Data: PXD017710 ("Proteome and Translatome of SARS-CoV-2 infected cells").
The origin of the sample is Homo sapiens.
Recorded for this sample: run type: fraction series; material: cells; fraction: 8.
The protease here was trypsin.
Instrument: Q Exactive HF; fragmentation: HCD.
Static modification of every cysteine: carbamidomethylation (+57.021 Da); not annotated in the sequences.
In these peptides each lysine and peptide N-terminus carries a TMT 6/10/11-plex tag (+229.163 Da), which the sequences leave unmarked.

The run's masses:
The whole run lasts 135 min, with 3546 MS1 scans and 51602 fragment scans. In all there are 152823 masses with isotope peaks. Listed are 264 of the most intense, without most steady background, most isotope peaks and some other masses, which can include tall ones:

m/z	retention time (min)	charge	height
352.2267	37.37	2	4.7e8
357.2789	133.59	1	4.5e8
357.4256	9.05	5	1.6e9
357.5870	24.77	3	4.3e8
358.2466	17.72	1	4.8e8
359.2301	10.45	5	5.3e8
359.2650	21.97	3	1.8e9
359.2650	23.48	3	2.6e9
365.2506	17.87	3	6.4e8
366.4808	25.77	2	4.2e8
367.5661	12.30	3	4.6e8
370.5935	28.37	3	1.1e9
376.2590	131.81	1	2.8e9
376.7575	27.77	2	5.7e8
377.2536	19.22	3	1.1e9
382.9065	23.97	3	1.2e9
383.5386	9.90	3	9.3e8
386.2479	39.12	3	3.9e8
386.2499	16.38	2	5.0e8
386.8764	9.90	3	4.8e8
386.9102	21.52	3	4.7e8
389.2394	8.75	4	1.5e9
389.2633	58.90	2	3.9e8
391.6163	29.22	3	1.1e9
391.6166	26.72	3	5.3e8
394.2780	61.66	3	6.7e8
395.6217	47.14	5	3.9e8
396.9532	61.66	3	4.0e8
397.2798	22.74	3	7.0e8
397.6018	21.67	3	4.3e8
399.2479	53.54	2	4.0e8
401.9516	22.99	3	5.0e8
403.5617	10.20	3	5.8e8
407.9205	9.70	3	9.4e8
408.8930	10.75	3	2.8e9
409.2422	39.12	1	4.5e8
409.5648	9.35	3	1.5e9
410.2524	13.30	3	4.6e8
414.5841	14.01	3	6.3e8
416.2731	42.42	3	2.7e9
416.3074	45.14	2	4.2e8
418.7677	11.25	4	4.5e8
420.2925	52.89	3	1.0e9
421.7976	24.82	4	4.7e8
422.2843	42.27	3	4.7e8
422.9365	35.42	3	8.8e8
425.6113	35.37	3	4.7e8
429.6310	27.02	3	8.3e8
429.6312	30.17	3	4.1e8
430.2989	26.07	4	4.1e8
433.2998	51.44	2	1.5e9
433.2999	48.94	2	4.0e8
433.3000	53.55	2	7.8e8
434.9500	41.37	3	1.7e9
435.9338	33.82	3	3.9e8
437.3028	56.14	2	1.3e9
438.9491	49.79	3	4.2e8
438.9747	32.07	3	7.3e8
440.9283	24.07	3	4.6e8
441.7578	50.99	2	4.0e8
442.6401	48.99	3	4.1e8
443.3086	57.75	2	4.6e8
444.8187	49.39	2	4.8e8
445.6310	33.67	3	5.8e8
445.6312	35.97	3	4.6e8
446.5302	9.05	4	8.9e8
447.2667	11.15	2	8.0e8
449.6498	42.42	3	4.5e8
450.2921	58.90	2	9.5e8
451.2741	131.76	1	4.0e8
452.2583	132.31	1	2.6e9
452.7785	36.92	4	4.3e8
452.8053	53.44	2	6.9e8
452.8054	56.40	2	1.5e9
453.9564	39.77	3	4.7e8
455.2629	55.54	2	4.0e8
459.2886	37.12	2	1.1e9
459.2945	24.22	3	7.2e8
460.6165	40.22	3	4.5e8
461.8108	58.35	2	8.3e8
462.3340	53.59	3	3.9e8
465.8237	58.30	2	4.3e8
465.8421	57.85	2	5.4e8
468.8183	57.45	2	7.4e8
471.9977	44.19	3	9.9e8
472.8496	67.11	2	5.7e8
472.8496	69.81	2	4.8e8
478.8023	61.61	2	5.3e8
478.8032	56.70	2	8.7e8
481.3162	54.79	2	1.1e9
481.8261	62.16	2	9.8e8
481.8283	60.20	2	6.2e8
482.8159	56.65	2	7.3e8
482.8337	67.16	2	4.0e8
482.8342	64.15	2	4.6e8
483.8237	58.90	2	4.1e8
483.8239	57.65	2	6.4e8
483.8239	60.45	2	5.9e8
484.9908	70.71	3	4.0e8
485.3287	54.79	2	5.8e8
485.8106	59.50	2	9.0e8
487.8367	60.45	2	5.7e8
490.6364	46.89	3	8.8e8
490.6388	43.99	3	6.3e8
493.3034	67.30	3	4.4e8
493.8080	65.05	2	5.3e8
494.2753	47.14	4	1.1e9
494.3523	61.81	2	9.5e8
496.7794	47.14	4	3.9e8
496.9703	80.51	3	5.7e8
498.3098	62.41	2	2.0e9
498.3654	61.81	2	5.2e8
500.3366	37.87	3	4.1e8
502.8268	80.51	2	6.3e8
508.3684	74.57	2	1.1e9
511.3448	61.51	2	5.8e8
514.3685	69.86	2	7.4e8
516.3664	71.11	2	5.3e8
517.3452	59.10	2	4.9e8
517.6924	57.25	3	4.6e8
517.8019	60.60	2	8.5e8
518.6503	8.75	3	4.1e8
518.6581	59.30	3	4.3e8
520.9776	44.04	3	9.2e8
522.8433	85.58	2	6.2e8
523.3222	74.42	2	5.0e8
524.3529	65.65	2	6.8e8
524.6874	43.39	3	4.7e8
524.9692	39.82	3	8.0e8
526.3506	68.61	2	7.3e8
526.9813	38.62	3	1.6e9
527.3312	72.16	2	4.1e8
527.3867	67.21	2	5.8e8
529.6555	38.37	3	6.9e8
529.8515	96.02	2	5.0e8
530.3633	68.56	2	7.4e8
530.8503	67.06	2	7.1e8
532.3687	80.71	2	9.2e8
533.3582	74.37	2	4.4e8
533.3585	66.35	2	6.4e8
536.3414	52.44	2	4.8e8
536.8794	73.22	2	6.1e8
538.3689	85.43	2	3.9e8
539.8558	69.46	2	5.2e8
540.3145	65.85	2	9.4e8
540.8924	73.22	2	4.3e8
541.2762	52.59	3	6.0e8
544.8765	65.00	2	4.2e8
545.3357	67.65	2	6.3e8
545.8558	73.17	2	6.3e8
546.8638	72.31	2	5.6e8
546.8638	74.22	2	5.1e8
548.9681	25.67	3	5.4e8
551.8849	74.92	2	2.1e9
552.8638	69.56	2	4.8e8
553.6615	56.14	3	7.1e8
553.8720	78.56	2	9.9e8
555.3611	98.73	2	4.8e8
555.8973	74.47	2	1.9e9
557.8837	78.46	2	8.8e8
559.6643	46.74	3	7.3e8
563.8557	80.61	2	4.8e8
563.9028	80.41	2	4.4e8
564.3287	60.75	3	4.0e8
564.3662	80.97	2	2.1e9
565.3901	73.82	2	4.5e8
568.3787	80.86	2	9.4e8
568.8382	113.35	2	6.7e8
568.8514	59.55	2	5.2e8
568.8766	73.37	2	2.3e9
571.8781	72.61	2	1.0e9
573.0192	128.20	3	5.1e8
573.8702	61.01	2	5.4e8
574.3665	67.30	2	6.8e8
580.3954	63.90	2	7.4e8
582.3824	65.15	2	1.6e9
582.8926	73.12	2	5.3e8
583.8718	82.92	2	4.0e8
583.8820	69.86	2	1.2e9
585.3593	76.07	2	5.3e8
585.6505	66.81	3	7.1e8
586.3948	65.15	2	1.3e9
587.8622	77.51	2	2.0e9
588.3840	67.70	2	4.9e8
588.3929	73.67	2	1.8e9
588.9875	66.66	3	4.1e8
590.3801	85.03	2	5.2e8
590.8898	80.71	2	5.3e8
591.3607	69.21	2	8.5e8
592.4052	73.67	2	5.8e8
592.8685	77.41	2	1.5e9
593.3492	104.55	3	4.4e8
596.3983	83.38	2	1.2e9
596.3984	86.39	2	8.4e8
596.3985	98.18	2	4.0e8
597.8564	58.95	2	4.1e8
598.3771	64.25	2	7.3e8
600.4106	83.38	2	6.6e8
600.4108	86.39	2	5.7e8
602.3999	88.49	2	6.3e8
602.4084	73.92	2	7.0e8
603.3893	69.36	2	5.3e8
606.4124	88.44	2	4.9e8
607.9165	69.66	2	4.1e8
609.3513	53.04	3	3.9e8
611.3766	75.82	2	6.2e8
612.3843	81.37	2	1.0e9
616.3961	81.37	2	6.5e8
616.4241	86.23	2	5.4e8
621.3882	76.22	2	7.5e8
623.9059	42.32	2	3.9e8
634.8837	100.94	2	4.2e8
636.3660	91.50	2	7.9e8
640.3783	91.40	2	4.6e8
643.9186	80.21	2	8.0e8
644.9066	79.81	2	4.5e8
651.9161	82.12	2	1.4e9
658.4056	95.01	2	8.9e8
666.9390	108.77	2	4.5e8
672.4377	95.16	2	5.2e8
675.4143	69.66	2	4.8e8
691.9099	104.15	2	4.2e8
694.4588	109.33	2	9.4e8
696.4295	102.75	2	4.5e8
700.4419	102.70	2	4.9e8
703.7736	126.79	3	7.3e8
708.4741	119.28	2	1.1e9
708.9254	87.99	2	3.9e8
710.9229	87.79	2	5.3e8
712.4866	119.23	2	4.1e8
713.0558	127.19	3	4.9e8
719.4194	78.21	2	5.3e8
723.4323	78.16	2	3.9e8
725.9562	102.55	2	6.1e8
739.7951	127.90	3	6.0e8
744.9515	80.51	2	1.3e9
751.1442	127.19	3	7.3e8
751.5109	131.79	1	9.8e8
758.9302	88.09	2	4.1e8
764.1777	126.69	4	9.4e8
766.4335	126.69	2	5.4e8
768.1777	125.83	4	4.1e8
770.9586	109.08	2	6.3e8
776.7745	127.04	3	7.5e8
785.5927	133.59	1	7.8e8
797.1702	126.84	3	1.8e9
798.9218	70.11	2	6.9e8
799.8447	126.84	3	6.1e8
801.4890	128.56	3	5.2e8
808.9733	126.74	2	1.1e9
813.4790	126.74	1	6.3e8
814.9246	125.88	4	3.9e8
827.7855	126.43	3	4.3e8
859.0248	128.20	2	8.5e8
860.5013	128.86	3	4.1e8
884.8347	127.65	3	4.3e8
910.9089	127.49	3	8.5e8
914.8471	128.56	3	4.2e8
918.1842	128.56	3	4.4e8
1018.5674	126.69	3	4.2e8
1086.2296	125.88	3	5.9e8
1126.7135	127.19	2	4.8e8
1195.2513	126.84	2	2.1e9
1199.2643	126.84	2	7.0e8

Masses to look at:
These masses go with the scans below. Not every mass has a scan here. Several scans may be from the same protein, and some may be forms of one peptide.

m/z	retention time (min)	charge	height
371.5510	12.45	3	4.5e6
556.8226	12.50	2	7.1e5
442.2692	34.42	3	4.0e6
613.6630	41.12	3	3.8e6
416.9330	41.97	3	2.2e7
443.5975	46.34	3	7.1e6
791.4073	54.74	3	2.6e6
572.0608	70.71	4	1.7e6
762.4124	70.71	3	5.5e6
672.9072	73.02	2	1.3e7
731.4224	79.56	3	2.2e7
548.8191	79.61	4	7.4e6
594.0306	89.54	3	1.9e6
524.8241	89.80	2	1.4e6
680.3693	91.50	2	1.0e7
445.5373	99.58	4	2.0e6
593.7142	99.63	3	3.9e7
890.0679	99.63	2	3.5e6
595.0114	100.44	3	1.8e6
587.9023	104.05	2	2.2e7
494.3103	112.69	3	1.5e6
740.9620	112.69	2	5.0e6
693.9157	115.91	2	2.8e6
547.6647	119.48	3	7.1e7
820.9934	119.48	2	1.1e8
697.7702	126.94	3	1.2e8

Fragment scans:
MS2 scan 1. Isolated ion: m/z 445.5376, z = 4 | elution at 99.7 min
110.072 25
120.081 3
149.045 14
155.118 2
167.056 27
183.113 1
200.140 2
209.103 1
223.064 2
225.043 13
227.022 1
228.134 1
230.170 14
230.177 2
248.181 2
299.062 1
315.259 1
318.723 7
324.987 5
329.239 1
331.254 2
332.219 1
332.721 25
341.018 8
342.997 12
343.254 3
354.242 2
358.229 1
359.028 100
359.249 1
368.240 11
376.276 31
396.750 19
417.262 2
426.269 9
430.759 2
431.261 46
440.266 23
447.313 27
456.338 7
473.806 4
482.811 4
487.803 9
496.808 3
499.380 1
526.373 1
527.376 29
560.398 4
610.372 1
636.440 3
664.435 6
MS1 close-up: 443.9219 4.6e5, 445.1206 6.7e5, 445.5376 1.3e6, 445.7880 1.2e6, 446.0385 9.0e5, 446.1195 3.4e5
Peptide candidates:
1) LIAHAGSLLNLAK, 0.99
Assignments: [(431.261, "b7-H2O(2+)"), (376.276, "y1"), (527.376, "b3"), (447.313, "y2"), (332.721, "b4(2+)"), (110.072, "imm H"), (440.266, "b7(2+)"), (396.750, "b6(2+)"), (230.170, "intact tag"), (368.240, "b5(2+)"), (487.803, "b8-H2O(2+)"), (456.338, "b2"), (664.435, "b4"), (560.398, "y3"), (496.808, "b8(2+)"), (343.254, "b1"), (636.440, "a4"), (200.140, "int. LN-CO"), (228.134, "int. LN"), (315.259, "a1"), (610.372, "b10(2+)"), (499.380, "a3"), (209.103, "int. AH"), (359.249, "y1-NH3")]

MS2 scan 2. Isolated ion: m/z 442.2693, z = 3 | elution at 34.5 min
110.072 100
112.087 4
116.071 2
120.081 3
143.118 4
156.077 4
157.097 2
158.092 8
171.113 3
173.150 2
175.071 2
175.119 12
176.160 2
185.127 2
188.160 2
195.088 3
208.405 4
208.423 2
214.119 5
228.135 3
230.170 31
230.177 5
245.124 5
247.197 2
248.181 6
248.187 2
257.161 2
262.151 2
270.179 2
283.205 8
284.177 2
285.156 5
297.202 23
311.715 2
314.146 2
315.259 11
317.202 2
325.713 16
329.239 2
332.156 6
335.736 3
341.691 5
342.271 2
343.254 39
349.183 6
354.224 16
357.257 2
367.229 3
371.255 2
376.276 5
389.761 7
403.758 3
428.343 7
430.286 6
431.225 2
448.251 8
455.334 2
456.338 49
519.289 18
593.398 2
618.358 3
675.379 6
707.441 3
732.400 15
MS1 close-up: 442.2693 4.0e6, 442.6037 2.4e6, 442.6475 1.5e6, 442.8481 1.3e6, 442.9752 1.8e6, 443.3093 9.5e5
Peptide candidates:
1) LLHGGVAVSSR, 0.99
Assignments: [(110.072, "imm H"), (456.338, "b2"), (343.254, "b1"), (230.170, "intact tag"), (297.202, "b3(2+)"), (519.289, "y5"), (325.713, "b4(2+)"), (354.224, "b5(2+)"), (732.400, "y8"), (175.119, "y1"), (315.259, "a1"), (158.092, "y1-NH3"), (448.251, "y4"), (428.343, "a2"), (332.156, "y3-NH3"), (349.183, "y3"), (675.379, "y7"), (245.124, "y2-NH3"), (285.156, "int. GGVA"), (214.119, "int. GGV"), (143.118, "int. VA-CO"), (112.087, "imm R-NH3"), (171.113, "int. VA"), (195.088, "int. HG"), (618.358, "y6"), (228.135, "int. GVA"), (403.758, "b6(2+)"), (707.441, "b5"), (157.097, "int. GV"), (175.071, "int. SS"), (262.151, "y2"), (270.179, "int. VAV"), (593.398, "b3"), (431.225, "y4-NH3")]

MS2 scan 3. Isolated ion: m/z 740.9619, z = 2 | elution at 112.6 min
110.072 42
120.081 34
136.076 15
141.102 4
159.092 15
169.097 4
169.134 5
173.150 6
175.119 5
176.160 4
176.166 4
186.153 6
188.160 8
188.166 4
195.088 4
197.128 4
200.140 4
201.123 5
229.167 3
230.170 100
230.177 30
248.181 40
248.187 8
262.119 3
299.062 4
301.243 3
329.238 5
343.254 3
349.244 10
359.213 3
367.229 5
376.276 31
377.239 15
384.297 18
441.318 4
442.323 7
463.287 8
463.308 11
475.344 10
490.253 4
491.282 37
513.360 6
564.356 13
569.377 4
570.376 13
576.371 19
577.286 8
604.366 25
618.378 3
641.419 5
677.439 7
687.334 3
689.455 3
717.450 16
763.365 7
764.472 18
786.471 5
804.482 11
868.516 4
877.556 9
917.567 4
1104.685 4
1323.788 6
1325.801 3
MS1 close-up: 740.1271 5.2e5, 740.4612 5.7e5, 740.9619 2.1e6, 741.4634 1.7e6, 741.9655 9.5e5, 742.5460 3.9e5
Peptide candidates:
1) FNLISLTSK, 0.99
Assignments: [(230.170, "intact tag"), (491.282, "b2"), (120.081, "imm F"), (376.276, "y1"), (604.366, "b3"), (576.371, "a3"), (764.472, "y5"), (717.450, "b4"), (377.239, "b1"), (564.356, "y3"), (463.308, "y2"), (804.482, "b5"), (349.244, "a1"), (877.556, "y6"), (463.287, "a2"), (677.439, "y4"), (786.471, "b5-H2O"), (917.567, "b6"), (1104.685, "y8"), (689.455, "a4")]

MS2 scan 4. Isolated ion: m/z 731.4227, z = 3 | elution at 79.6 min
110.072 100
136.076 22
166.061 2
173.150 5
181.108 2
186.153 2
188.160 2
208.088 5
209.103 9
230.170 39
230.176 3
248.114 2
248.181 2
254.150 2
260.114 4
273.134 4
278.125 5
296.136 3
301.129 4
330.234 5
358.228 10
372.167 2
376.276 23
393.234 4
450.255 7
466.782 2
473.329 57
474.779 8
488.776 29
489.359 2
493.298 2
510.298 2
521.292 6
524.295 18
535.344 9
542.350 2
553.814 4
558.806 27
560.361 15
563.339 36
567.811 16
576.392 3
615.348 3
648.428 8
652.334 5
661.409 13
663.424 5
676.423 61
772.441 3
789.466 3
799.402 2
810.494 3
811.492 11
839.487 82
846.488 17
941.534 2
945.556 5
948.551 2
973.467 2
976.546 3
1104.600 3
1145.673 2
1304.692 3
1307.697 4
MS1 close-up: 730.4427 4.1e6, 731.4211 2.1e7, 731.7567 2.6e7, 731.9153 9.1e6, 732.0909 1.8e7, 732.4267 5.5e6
Peptide candidates:
1) YGLIYHASLVGQTSPK, 0.99
Assignments: [(110.072, "imm H"), (839.487, "b5"), (676.423, "b4"), (473.329, "y2"), (230.170, "intact tag"), (563.339, "b3"), (488.776, "b6(2+)"), (558.806, "b8-H2O(2+)"), (376.276, "y1"), (136.076, "imm Y"), (524.295, "b7(2+)"), (846.488, "y6"), (567.811, "b8(2+)"), (560.361, "y3"), (661.409, "y4"), (811.492, "a5"), (209.103, "int. HA"), (535.344, "a3"), (648.428, "a4"), (450.255, "b2"), (945.556, "y7"), (278.125, "int. HAS-H2O"), (393.234, "b1"), (301.129, "int. YH"), (273.134, "int. YH-CO"), (789.466, "y5"), (772.441, "y5-NH3"), (615.348, "b9-H2O(2+)"), (976.546, "b6"), (296.136, "int. HAS"), (181.108, "int. HA-CO"), (1145.673, "y9"), (372.167, "int. YHA"), (542.350, "y3-H2O"), (948.551, "a6")]
Probable second peptide in the scan: QYMFSSLK, charge 2, m/z 731.41; its peaks: y2 489.359, b2 521.292, y3 576.392, b3 652.334, y4 663.424, b4 799.402, y5 810.494, y6 941.534, b6 973.467, y7 1104.600

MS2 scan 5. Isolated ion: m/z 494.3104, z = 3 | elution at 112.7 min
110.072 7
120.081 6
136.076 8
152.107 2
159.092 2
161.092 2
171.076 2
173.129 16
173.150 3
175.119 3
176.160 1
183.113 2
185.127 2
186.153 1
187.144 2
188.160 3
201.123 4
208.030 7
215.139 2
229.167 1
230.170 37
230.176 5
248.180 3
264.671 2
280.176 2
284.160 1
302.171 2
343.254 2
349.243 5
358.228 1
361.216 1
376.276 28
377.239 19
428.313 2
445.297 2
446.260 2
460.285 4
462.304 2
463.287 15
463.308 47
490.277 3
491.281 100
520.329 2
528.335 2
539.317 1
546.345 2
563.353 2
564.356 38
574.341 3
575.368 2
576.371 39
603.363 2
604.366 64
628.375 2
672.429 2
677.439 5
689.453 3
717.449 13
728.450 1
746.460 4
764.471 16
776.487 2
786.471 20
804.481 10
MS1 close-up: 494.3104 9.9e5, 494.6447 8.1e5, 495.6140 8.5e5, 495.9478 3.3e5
Same neutral mass as scan 3, in a different charge state and at about the same time. Recurring here: that scan's b3, b4, b5, y1, y2, y3, y4 and y5.
Peptide candidates:
1) FNLISLTSK, 0.99
Assignments: [(491.281, "b2"), (604.366, "b3"), (463.308, "y2"), (576.371, "a3"), (564.356, "y3"), (230.170, "intact tag"), (376.276, "y1"), (786.471, "b5-H2O"), (377.239, "b1"), (173.129, "int. IS-CO"), (764.471, "y5"), (463.287, "a2"), (717.449, "b4"), (804.481, "b5"), (120.081, "imm F"), (349.243, "a1"), (677.439, "y4"), (201.123, "int. IS"), (746.460, "y5-H2O"), (689.453, "a4"), (776.487, "a5"), (546.345, "y3-H2O"), (445.297, "y2-H2O"), (215.139, "int. LT"), (187.144, "int. LT-CO"), (183.113, "int. IS-H2O"), (302.171, "int. SLT"), (284.160, "int. SLT-H2O")]

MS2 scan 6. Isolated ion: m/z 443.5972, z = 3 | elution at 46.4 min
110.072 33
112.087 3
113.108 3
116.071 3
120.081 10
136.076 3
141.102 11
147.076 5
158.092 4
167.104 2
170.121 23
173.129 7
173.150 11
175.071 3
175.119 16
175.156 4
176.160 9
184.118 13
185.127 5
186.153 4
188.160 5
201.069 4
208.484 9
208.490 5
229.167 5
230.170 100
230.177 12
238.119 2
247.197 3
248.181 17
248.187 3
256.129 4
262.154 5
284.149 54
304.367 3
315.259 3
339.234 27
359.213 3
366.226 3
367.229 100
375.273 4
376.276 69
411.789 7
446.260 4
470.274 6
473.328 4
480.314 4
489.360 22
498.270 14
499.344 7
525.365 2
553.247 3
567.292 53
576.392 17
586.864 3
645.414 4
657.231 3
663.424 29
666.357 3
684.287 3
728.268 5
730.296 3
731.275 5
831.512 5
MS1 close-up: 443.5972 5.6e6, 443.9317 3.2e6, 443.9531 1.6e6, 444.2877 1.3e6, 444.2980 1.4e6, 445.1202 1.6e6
Peptide candidates: no confident match

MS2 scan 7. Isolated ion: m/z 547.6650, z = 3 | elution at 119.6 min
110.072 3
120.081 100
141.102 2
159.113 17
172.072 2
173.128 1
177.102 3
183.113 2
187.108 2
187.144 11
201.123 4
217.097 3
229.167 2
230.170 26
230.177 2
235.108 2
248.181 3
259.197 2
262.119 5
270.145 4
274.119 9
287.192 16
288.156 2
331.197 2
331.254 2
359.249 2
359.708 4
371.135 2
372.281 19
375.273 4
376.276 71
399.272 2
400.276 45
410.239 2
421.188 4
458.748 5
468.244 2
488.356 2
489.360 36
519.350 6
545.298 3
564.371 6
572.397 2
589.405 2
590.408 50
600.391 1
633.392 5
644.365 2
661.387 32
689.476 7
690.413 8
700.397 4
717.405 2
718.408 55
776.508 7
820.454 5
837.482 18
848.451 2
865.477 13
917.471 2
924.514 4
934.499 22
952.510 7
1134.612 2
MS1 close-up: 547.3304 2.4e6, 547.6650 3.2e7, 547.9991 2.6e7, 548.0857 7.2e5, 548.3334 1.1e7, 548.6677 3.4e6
Peptide candidates:
1) GIFNGFSVTLK, 0.99
Assignments: [(120.081, "imm F"), (376.276, "y1"), (718.408, "b5"), (590.408, "y3"), (400.276, "b2"), (489.360, "y2"), (661.387, "b4"), (230.170, "intact tag"), (934.499, "b7-H2O"), (372.281, "a2"), (837.482, "a6"), (159.113, "int. SV-CO"), (287.192, "b1"), (865.477, "b6"), (690.413, "a5"), (952.510, "b7"), (689.476, "y4"), (776.508, "y5"), (519.350, "a3"), (633.392, "a4"), (262.119, "int. FN"), (270.145, "int. SVT-H2O"), (924.514, "a7"), (201.123, "int. VT"), (700.397, "b5-H2O"), (217.097, "int. FS-H2O"), (187.108, "int. SV"), (259.197, "a1"), (644.365, "b4-NH3"), (288.156, "int. SVT"), (235.108, "int. FS"), (183.113, "int. VT-H2O"), (359.249, "y1-NH3"), (572.397, "y3-H2O"), (172.072, "int. NG"), (1134.612, "b9-H2O"), (848.451, "b6-NH3"), (173.128, "int. VT-CO")]

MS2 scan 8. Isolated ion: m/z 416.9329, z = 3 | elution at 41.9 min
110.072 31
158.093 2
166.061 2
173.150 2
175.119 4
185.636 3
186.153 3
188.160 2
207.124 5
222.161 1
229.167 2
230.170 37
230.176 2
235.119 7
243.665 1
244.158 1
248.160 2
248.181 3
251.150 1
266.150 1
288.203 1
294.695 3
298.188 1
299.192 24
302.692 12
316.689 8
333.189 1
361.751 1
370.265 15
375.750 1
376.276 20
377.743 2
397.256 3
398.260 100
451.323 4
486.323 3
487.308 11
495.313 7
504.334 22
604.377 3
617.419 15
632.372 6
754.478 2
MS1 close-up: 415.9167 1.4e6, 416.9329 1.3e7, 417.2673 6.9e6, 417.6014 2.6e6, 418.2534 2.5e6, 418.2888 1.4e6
Peptide candidates:
1) S[Dehydrated]VPHLQK, 0.90
Assignments: [(398.260, "b2"), (230.170, "intact tag"), (110.072, "imm H"), (299.192, "b1"), (504.334, "y2"), (376.276, "y1"), (370.265, "a2"), (617.419, "y3"), (487.308, "y2-NH3"), (316.689, "b4(2+)"), (495.313, "b3"), (235.119, "int. PH"), (632.372, "b4"), (207.124, "int. PH-CO"), (486.323, "y2-H2O"), (604.377, "a4"), (754.478, "y4"), (377.743, "y4(2+)"), (251.150, "int. HL"), (244.158, "y2-NH3(2+)")]

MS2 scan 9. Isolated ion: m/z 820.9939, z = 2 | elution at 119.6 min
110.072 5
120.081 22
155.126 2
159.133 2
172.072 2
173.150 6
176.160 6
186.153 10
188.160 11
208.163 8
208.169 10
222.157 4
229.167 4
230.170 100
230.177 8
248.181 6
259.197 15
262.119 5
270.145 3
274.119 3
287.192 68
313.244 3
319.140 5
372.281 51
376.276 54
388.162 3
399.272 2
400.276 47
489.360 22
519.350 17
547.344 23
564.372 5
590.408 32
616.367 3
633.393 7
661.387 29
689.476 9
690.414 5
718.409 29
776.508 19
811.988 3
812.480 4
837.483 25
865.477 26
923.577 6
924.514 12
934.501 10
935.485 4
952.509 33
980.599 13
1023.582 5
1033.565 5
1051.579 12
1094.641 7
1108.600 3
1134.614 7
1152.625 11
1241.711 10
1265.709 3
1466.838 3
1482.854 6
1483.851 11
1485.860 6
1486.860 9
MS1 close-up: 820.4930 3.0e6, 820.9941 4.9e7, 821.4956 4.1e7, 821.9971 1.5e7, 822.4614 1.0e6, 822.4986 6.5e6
The same neutral mass as scan 7, at another charge and at about the same time. The peaks in common include that scan's b5, b6, b7, y1, y2, y3, y4 and y5.
Peptide candidates:
1) GIFNGFSVTLK, 0.99
Assignments: [(230.170, "intact tag"), (287.192, "b1"), (376.276, "y1"), (372.281, "a2"), (400.276, "b2"), (952.509, "b7"), (590.408, "y3"), (661.387, "b4"), (718.409, "b5"), (865.477, "b6"), (837.483, "a6"), (547.344, "b3"), (489.360, "y2"), (120.081, "imm F"), (776.508, "y5"), (519.350, "a3"), (259.197, "a1"), (980.599, "y7"), (924.514, "a7"), (1051.579, "b8"), (1152.625, "b9"), (1241.711, "y9"), (934.501, "b7-H2O"), (689.476, "y4"), (1134.614, "b9-H2O"), (633.393, "a4"), (1094.641, "y8"), (923.577, "y6"), (319.140, "int. FNG"), (1023.582, "a8"), (262.119, "int. FN"), (1033.565, "b8-H2O"), (690.414, "a5"), (812.480, "precursor-NH3(2+)"), (935.485, "b7-NH3"), (811.988, "precursor-H2O(2+)"), (1265.709, "b10"), (172.072, "int. NG")]

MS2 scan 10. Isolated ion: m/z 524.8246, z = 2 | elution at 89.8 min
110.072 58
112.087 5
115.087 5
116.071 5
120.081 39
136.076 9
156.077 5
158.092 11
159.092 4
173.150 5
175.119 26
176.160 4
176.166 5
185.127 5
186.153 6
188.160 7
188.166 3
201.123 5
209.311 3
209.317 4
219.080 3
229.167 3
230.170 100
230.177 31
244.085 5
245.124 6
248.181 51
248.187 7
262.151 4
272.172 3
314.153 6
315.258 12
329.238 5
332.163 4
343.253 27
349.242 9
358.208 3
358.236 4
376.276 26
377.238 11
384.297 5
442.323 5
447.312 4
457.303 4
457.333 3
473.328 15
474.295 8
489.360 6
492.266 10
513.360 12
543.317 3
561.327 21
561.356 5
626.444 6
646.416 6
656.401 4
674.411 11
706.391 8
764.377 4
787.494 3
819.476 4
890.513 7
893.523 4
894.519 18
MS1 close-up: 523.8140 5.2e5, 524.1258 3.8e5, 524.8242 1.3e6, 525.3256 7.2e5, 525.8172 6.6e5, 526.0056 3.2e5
Peptide candidates:
1) IMSLLSR, 0.85
2) none of these, 0.15
Assignments: [(230.170, "intact tag"), (343.253, "b1"), (175.119, "y1"), (561.327, "b3"), (315.258, "a1"), (674.411, "b4"), (158.092, "y1-NH3"), (474.295, "b2"), (706.391, "y6"), (245.124, "y2-NH3"), (646.416, "a4"), (314.153, "int. MSL-H2O"), (112.087, "imm R-NH3"), (332.163, "int. MSL"), (656.401, "b4-H2O"), (262.151, "y2"), (543.317, "b3-H2O"), (787.494, "b5"), (358.208, "y3-NH3")]

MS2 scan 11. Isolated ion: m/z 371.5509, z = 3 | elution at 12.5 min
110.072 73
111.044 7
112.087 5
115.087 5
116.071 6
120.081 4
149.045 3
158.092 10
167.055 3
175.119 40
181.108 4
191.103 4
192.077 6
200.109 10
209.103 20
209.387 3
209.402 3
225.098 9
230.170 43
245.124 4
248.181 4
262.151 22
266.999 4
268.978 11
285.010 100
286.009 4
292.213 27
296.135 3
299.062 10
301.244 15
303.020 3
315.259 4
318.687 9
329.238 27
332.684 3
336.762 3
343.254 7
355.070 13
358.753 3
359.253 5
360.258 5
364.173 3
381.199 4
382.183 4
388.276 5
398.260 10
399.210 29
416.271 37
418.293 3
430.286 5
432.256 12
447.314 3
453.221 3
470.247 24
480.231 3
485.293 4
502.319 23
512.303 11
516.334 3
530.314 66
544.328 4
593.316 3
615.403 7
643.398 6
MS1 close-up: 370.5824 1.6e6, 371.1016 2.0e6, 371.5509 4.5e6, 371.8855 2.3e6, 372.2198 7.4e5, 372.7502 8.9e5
Peptide candidates:
1) VSNIAHSR, 0.99
Assignments: [(110.072, "imm H"), (530.314, "b3"), (230.170, "intact tag"), (175.119, "y1"), (416.271, "b2"), (399.210, "y3"), (329.238, "b1"), (470.247, "y4"), (502.319, "a3"), (262.151, "y2"), (209.103, "int. AH"), (301.244, "a1"), (512.303, "b3-H2O"), (398.260, "b2-H2O"), (158.092, "y1-NH3"), (200.109, "y3(2+)"), (225.098, "int. HS"), (615.403, "a4"), (643.398, "b4"), (112.087, "imm R-NH3"), (388.276, "a2"), (381.199, "y3-H2O"), (382.183, "y3-NH3"), (245.124, "y2-NH3"), (181.108, "int. AH-CO"), (191.103, "y3-H2O(2+)"), (296.135, "int. AHS"), (453.221, "y4-NH3")]

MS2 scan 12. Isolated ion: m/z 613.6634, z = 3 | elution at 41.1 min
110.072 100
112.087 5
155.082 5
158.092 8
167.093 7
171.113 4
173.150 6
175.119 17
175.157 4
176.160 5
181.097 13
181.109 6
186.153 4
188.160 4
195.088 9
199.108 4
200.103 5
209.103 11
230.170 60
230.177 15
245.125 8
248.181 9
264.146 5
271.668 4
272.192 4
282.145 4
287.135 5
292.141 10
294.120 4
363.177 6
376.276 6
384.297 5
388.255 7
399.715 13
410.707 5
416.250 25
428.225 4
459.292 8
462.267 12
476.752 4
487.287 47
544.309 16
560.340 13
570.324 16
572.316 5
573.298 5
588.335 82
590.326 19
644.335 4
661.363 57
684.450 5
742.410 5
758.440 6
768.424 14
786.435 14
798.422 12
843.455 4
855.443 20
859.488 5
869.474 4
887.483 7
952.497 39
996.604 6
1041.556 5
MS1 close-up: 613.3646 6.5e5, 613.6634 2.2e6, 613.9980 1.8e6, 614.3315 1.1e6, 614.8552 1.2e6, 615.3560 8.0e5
Peptide candidates:
1) WATPTTPGHAQSLSR, 0.99
Assignments: [(110.072, "imm H"), (588.335, "b3"), (230.170, "intact tag"), (661.363, "y6"), (487.287, "b2"), (952.497, "y9"), (416.250, "b1"), (855.443, "y8"), (590.326, "y5"), (175.119, "y1"), (570.324, "b3-H2O"), (768.424, "b5-H2O"), (786.435, "b5"), (399.715, "y7(2+)"), (181.097, "int. TP-H2O"), (560.340, "a3"), (798.422, "y7"), (462.267, "y4"), (209.103, "int. HA"), (292.141, "int. PGH"), (195.088, "int. GH"), (459.292, "a2"), (158.092, "y1-NH3"), (245.125, "y2-NH3"), (167.093, "int. GH-CO"), (887.483, "b6"), (388.255, "a1"), (758.440, "a5"), (181.109, "int. HA-CO"), (363.177, "int. PGHA"), (572.316, "y5-H2O"), (859.488, "a6"), (200.103, "int. AQ"), (1041.556, "b8"), (155.082, "int. PG"), (573.298, "y5-NH3"), (287.135, "int. AQS"), (112.087, "imm R-NH3"), (869.474, "b6-H2O"), (476.752, "y9(2+)"), (199.108, "int. TP"), (171.113, "int. TP-CO"), (644.335, "y6-NH3"), (428.225, "y8(2+)")]

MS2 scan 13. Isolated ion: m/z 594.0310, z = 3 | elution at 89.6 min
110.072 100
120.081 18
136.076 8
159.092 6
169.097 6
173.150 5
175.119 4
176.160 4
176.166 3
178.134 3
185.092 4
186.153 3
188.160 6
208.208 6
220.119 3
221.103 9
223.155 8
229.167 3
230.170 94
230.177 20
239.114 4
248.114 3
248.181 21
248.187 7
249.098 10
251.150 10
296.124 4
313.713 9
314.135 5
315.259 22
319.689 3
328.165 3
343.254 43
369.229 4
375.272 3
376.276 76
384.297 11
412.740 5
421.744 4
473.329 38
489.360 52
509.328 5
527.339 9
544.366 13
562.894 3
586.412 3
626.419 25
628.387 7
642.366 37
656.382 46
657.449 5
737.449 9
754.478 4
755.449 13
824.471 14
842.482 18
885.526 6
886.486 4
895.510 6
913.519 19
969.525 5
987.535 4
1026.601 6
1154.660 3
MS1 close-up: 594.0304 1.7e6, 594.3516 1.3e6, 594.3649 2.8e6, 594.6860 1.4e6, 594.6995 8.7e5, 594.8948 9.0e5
Peptide candidates:
1) LPSEVSALQHLK, 0.99
Assignments: [(110.072, "imm H"), (230.170, "intact tag"), (376.276, "y1"), (489.360, "y2"), (656.382, "b4"), (343.254, "b1"), (626.419, "y3"), (315.259, "a1"), (913.519, "b7"), (842.482, "b6"), (824.471, "b6-H2O"), (755.449, "b5"), (251.150, "int. HL"), (313.713, "y3(2+)"), (527.339, "b3"), (223.155, "int. HL-CO"), (628.387, "a4"), (895.510, "b7-H2O"), (885.526, "a7"), (1026.601, "b8"), (314.135, "int. PSE"), (509.328, "b3-H2O"), (754.478, "y4"), (369.229, "y4-NH3(2+)"), (296.124, "int. PSE-H2O"), (185.092, "int. PS"), (1154.660, "b9")]

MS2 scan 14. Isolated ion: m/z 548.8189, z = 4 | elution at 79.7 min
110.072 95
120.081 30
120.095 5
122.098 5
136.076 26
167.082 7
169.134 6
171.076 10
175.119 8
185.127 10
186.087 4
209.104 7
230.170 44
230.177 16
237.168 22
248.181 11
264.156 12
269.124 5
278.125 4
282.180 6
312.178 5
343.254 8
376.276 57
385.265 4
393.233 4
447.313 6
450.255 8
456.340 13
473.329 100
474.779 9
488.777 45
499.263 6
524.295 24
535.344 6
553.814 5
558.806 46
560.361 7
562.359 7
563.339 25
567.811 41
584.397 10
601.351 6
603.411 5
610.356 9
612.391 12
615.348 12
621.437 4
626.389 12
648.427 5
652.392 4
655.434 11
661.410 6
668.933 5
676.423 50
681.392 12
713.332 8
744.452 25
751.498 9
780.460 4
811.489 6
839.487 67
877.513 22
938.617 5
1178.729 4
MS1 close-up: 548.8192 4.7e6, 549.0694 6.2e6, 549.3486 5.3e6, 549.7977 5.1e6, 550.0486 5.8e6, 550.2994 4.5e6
The same neutral mass as scan 4, at another charge and at about the same time. Shared peaks include scan 4's b5, b6(2+), b7(2+), b8(2+), y1, y2, y3 and y4.
Peptide candidates:
1) YGLIYHASLVGQTSPK, 0.99
Assignments: [(473.329, "y2"), (110.072, "imm H"), (839.487, "b5"), (376.276, "y1"), (676.423, "b4"), (558.806, "b8-H2O(2+)"), (488.777, "b6(2+)"), (230.170, "intact tag"), (567.811, "b8(2+)"), (136.076, "imm Y"), (563.339, "b3"), (524.295, "b7(2+)"), (237.168, "y2(2+)"), (615.348, "b9-H2O(2+)"), (450.255, "b2"), (209.104, "int. HA"), (560.361, "y3"), (535.344, "a3"), (661.410, "y4"), (811.489, "a5"), (648.427, "a4"), (186.087, "int. GQ"), (393.233, "b1")]

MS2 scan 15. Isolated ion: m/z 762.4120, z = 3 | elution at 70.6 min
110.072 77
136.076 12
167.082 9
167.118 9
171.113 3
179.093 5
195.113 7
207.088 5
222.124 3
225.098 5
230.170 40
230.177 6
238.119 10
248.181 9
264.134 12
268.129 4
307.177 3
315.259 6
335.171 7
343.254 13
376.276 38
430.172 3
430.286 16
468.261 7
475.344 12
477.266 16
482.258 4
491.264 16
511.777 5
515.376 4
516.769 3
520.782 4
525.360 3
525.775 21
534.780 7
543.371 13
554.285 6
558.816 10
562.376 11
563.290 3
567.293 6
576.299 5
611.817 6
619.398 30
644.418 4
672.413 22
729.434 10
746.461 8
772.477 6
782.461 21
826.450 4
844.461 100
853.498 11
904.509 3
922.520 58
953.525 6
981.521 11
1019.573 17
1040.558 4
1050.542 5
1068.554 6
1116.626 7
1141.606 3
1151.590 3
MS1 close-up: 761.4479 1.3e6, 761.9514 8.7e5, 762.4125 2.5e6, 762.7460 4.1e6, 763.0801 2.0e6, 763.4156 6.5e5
Peptide candidates:
1) LSLEGDHSTPPS[Dehydrated]AYGSVK, 0.90
Assignments: [(844.461, "b6"), (110.072, "imm H"), (922.520, "y7"), (230.170, "intact tag"), (376.276, "y1"), (619.398, "y4"), (672.413, "b4"), (782.461, "y5"), (525.775, "b8-H2O(2+)"), (1019.573, "y8"), (491.264, "b7(2+)"), (430.286, "b2"), (543.371, "b3"), (343.254, "b1"), (475.344, "y2"), (264.134, "int. PPS[Dehydrated]"), (136.076, "imm Y"), (981.521, "b7"), (853.498, "y6"), (562.376, "y3"), (558.816, "y9(2+)"), (729.434, "b5"), (238.119, "int. PS[Dehydrated]A"), (167.118, "int. PP-CO"), (167.082, "int. PS[Dehydrated]"), (335.171, "int. PPS[Dehydrated]A"), (534.780, "b8(2+)"), (1116.626, "y9"), (195.113, "int. PP"), (315.259, "a1"), (953.525, "a7"), (1068.554, "b8"), (225.098, "int. HS"), (1050.542, "b8-H2O"), (207.088, "int. HS-H2O"), (576.299, "b9-H2O(2+)"), (644.418, "a4"), (482.258, "b7-H2O(2+)"), (826.450, "b6-H2O"), (1040.558, "a8"), (515.376, "a3"), (1151.590, "b9-H2O"), (904.509, "y7-H2O"), (525.360, "b3-H2O")]

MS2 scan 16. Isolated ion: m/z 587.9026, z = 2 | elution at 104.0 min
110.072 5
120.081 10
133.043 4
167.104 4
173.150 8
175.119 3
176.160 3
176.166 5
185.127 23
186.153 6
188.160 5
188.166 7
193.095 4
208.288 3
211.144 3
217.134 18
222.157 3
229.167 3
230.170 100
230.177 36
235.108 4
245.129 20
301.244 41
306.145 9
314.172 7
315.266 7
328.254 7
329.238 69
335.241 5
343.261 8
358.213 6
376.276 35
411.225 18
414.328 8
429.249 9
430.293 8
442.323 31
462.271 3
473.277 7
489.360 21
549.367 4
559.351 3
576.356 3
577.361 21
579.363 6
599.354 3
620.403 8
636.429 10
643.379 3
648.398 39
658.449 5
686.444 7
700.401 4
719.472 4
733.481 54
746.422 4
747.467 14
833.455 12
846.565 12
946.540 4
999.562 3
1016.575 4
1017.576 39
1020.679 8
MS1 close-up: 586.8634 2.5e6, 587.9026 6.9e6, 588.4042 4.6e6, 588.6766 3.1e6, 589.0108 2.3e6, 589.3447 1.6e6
Peptide candidates: no confident match

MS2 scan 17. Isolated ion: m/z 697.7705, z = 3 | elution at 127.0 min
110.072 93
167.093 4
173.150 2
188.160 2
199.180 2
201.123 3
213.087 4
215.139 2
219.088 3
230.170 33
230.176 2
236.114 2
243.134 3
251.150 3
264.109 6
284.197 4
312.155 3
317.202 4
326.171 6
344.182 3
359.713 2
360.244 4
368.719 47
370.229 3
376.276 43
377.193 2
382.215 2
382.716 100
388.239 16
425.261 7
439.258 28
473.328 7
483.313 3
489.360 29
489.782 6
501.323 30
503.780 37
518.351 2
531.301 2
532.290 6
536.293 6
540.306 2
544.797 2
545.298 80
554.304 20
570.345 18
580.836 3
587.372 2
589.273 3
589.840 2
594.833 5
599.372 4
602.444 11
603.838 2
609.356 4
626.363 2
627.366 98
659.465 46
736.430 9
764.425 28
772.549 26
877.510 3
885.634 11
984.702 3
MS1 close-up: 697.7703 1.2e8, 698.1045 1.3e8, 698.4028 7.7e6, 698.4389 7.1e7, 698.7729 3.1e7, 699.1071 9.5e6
Peptide candidates:
1) SALS[Dehydrated]GHLETVILGLLK, 0.90
Assignments: [(382.716, "b6(2+)"), (627.366, "b5"), (110.072, "imm H"), (545.298, "b9-H2O(2+)"), (659.465, "y4"), (376.276, "y1"), (503.780, "b8(2+)"), (230.170, "intact tag"), (501.323, "b3"), (489.360, "y2"), (439.258, "b7(2+)"), (764.425, "b6"), (772.549, "y5"), (554.304, "b9(2+)"), (570.345, "b4"), (388.239, "b2"), (885.634, "y6"), (602.444, "y3"), (736.430, "b13-H2O(2+)"), (473.328, "a3"), (264.109, "int. S[Dehydrated]GH"), (326.171, "int. LET-H2O"), (594.833, "b10-H2O(2+)"), (284.197, "int. ILG"), (317.202, "b1"), (599.372, "a5"), (609.356, "b5-H2O"), (360.244, "a2"), (877.510, "b7"), (243.134, "int. LE"), (344.182, "int. LET"), (370.229, "b2-H2O"), (201.123, "int. TV"), (251.150, "int. HL"), (483.313, "b3-H2O"), (984.702, "y7"), (603.838, "b10(2+)"), (377.193, "int. LS[Dehydrated]GH"), (215.139, "int. LE-CO")]

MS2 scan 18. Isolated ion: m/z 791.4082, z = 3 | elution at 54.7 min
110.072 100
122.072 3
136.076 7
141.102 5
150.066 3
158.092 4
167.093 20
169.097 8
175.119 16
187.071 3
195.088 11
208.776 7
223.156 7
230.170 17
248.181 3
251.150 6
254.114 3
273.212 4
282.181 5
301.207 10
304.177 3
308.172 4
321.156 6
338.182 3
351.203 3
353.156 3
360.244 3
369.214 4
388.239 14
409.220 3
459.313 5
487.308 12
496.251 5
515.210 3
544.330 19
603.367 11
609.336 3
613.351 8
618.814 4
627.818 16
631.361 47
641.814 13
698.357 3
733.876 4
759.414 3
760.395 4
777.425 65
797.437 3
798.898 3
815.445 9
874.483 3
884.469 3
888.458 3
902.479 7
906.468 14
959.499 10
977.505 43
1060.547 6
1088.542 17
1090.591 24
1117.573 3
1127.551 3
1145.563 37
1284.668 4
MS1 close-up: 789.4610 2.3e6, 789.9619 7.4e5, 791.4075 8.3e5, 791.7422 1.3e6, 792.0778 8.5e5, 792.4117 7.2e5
Peptide candidates:
1) ASVGSPSSGEGHLAEPALSAYR, 0.99
Assignments: [(110.072, "imm H"), (777.425, "y7"), (631.361, "b5"), (977.505, "y9"), (1145.563, "b11"), (1090.591, "y10"), (167.093, "int. GH-CO"), (544.330, "b4"), (230.170, "intact tag"), (1088.542, "b10"), (175.119, "y1"), (388.239, "b2"), (906.468, "y8"), (641.814, "b12(2+)"), (487.308, "b3"), (603.367, "a5"), (195.088, "int. GH"), (959.499, "b9"), (301.207, "b1"), (815.445, "b7"), (169.097, "int. PA"), (613.351, "b5-H2O"), (136.076, "imm Y"), (902.479, "b8"), (223.156, "int. HL-CO"), (1060.547, "a10"), (321.156, "y2-NH3"), (251.150, "int. HL"), (141.102, "int. PA-CO"), (496.251, "y4"), (459.313, "a3"), (282.181, "int. PAL"), (760.395, "y7-NH3"), (1284.668, "y12"), (308.172, "int. GHL"), (158.092, "y1-NH3"), (273.212, "a1"), (733.876, "b14(2+)"), (369.214, "int. PALS"), (759.414, "y7-H2O"), (187.071, "int. GE"), (609.336, "y5"), (1117.573, "a11"), (888.458, "y8-H2O"), (874.483, "a8"), (360.244, "a2"), (698.357, "b13(2+)"), (1127.551, "b11-H2O"), (338.182, "y2"), (409.220, "y3"), (797.437, "b7-H2O"), (515.210, "int. PSSGEG"), (884.469, "b8-H2O")]

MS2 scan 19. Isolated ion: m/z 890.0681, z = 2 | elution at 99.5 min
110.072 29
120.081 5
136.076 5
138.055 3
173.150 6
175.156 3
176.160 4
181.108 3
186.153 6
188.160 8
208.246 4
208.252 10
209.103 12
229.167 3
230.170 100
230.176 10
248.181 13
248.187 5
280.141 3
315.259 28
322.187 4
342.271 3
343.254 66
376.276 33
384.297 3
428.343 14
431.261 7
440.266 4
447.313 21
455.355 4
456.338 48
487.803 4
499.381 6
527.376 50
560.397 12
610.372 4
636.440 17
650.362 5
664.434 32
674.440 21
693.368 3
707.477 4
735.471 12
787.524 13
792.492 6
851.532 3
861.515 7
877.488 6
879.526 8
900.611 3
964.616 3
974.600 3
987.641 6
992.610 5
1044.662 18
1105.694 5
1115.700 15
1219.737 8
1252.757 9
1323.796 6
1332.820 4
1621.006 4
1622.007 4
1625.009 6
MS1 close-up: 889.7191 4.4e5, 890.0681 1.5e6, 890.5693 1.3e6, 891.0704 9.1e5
The same neutral mass as scan 1, at another charge and at about the same time. Shared peaks include scan 1's b2, b3, b4, b7(2+), b10(2+), y1, y2 and y3.
Peptide candidates:
1) LIAHAGSLLNLAK, 0.99
Assignments: [(230.170, "intact tag"), (343.254, "b1"), (527.376, "b3"), (456.338, "b2"), (376.276, "y1"), (664.434, "b4"), (110.072, "imm H"), (315.259, "a1"), (674.440, "y4"), (447.313, "y2"), (1044.662, "y8"), (636.440, "a4"), (1115.700, "y9"), (428.343, "a2"), (787.524, "y5"), (560.397, "y3"), (209.103, "int. AH"), (735.471, "b5"), (1252.757, "y10"), (1219.737, "b10"), (879.526, "b7"), (431.261, "b7-H2O(2+)"), (861.515, "b7-H2O"), (1323.796, "y11"), (792.492, "b6"), (499.381, "a3"), (987.641, "y7"), (992.610, "b8"), (1105.694, "b9"), (322.187, "int. IAH"), (440.266, "b7(2+)"), (610.372, "b10(2+)"), (707.477, "a5"), (487.803, "b8-H2O(2+)"), (1332.820, "b11"), (900.611, "y6"), (974.600, "b8-H2O"), (851.532, "a7"), (964.616, "a8"), (181.108, "int. AH-CO"), (280.141, "int. AHA")]

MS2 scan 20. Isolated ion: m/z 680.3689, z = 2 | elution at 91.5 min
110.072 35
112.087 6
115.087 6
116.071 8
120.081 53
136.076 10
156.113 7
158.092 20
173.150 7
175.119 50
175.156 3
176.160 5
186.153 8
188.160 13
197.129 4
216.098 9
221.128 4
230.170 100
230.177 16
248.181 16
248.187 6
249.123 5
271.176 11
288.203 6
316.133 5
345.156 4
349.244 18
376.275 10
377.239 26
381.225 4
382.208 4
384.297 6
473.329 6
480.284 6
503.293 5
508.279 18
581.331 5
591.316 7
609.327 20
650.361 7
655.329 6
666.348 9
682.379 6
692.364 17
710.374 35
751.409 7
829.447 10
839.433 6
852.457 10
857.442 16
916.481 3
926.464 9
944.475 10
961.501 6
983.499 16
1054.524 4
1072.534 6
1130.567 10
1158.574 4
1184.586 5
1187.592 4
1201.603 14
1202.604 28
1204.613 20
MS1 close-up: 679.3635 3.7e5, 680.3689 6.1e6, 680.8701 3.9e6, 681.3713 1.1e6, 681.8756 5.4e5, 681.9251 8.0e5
Peptide candidates:
1) FMTTFSQLR, 0.99
Assignments: [(230.170, "intact tag"), (120.081, "imm F"), (175.119, "y1"), (710.374, "b4"), (377.239, "b1"), (158.092, "y1-NH3"), (609.327, "b3"), (508.279, "b2"), (349.244, "a1"), (692.364, "b4-H2O"), (983.499, "y8"), (857.442, "b5"), (271.176, "y2-NH3"), (944.475, "b6"), (852.457, "y7"), (829.447, "a5"), (926.464, "b6-H2O"), (216.098, "int. SQ"), (751.409, "y6"), (650.361, "y5"), (591.316, "b3-H2O"), (682.379, "a4"), (839.433, "b5-H2O"), (1072.534, "b7"), (288.203, "y2"), (480.284, "a2"), (112.087, "imm R-NH3"), (581.331, "a3"), (503.293, "y4"), (249.123, "int. TF"), (221.128, "int. TF-CO"), (1054.524, "b7-H2O"), (916.481, "a6")]

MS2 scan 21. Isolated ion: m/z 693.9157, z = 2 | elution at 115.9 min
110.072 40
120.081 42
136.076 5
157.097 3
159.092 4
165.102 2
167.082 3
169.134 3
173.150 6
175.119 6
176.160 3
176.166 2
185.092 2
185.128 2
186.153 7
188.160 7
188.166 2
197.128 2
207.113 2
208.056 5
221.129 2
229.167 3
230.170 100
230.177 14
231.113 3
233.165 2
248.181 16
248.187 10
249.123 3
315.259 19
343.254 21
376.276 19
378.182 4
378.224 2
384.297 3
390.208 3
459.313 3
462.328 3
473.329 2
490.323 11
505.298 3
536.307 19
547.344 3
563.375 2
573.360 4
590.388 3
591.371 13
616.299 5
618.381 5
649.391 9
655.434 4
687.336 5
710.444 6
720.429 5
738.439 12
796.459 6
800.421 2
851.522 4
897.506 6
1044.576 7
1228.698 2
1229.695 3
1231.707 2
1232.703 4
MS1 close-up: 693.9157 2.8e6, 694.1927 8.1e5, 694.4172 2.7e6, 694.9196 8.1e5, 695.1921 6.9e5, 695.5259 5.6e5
Peptide candidates:
1) IFTFICK, 0.99
Assignments: [(230.170, "intact tag"), (120.081, "imm F"), (343.254, "b1"), (315.259, "a1"), (376.276, "y1"), (536.307, "y2"), (591.371, "b3"), (738.439, "b4"), (490.323, "b2"), (649.391, "y3"), (1044.576, "y6"), (796.459, "y4"), (710.444, "a4"), (897.506, "y5"), (720.429, "b4-H2O"), (851.522, "b5"), (573.360, "b3-H2O"), (462.328, "a2"), (563.375, "a3")]

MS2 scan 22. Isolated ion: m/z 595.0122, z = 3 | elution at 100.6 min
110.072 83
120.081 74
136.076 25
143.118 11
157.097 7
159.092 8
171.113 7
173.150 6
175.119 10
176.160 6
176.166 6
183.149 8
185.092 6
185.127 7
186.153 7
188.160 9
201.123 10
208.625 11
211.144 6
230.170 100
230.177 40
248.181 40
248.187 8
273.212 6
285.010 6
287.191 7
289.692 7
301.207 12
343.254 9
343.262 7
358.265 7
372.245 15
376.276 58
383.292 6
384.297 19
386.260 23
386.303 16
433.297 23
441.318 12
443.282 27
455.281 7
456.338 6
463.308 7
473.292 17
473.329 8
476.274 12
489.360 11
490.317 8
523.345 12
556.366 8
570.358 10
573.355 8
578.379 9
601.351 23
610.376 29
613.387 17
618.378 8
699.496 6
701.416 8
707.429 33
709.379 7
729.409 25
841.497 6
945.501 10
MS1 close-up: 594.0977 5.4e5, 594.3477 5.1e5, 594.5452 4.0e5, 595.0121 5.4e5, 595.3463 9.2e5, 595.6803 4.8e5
Peptide candidates:
1) GVSQQFSLPSFK, 0.99
Assignments: [(230.170, "intact tag"), (120.081, "imm F"), (376.276, "y1"), (707.429, "y4"), (610.376, "y3"), (729.409, "b5"), (601.351, "b4"), (386.260, "b2"), (473.292, "b3"), (523.345, "y2"), (945.501, "b7-H2O"), (573.355, "a4"), (701.416, "a5"), (287.191, "b1"), (358.265, "a2"), (455.281, "b3-H2O")]

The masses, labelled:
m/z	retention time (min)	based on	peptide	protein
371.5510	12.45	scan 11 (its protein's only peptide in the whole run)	VSNIAHSR	PWWP2A (rests on one peptide)
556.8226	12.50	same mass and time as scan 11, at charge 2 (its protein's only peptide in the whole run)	VSNIAHSR	PWWP2A (rests on one peptide)
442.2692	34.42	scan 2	LLHGGVAVSSR	PI4KB
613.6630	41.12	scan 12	WATPTTPGHAQSLSR	SIPA1L3
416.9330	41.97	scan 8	S[Dehydrated]VPHLQK	ANXA2 (or a close relative)
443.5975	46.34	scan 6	unlabelled	-
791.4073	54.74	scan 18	ASVGSPSSGEGHLAEPALSAYR	SIPA1L3
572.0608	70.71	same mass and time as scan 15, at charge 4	LSLEGDHSTPPS[Dehydrated]AYGSVK	ANXA2 (or a close relative)
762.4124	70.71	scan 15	LSLEGDHSTPPS[Dehydrated]AYGSVK	ANXA2 (or a close relative)
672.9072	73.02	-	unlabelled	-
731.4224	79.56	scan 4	YGLIYHASLVGQTSPK	NOP58
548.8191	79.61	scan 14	YGLIYHASLVGQTSPK	NOP58
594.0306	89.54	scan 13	LPSEVSALQHLK	LRRC20
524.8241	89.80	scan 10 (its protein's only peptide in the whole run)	IMSLLSR	TOPBP1 (rests on one peptide)
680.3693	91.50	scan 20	FMTTFSQLR	LRRC20
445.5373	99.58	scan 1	LIAHAGSLLNLAK	NOP58
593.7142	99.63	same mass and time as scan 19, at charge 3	LIAHAGSLLNLAK	NOP58
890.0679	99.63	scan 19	LIAHAGSLLNLAK	NOP58
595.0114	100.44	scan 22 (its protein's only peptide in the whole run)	GVSQQFSLPSFK	MGRN1 (rests on one peptide)
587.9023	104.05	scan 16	unlabelled	-
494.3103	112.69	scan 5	FNLISLTSK	SIPA1L3
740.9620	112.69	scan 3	FNLISLTSK	SIPA1L3
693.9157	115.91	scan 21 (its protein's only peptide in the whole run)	IFTFICK	GULP1 (rests on one peptide)
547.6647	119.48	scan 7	GIFNGFSVTLK	SLC25A3
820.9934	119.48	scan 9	GIFNGFSVTLK	SLC25A3
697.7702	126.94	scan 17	SALS[Dehydrated]GHLETVILGLLK	ANXA2 (or a close relative)

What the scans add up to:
- Scans 1, 4, 14 and 19: 2 peptides of Nucleolar protein 58 (NOP58, Q9Y2X3). These scans cover residues 298-310 and 338-353 of its 529 residues.
- Scans 3, 5, 12 and 18: 3 peptides of Signal-induced proliferation-associated 1-like protein 3 (SIPA1L3, O60292). These scans cover residues 447-468, 844-852 and 1098-1112 of its 1781 residues.
- Scans 8, 15 and 17: 3 peptides of Annexin A2 (ANXA2, P07355). These scans cover residues 11-28, 89-104 and 221-227 of its 339 residues. Each could also come from a close relative.
- Scans 13 and 20: 2 peptides of Leucine-rich repeat-containing protein 20 (LRRC20, Q8TCA0). These scans cover residues 69-77 and 89-100 of its 184 residues.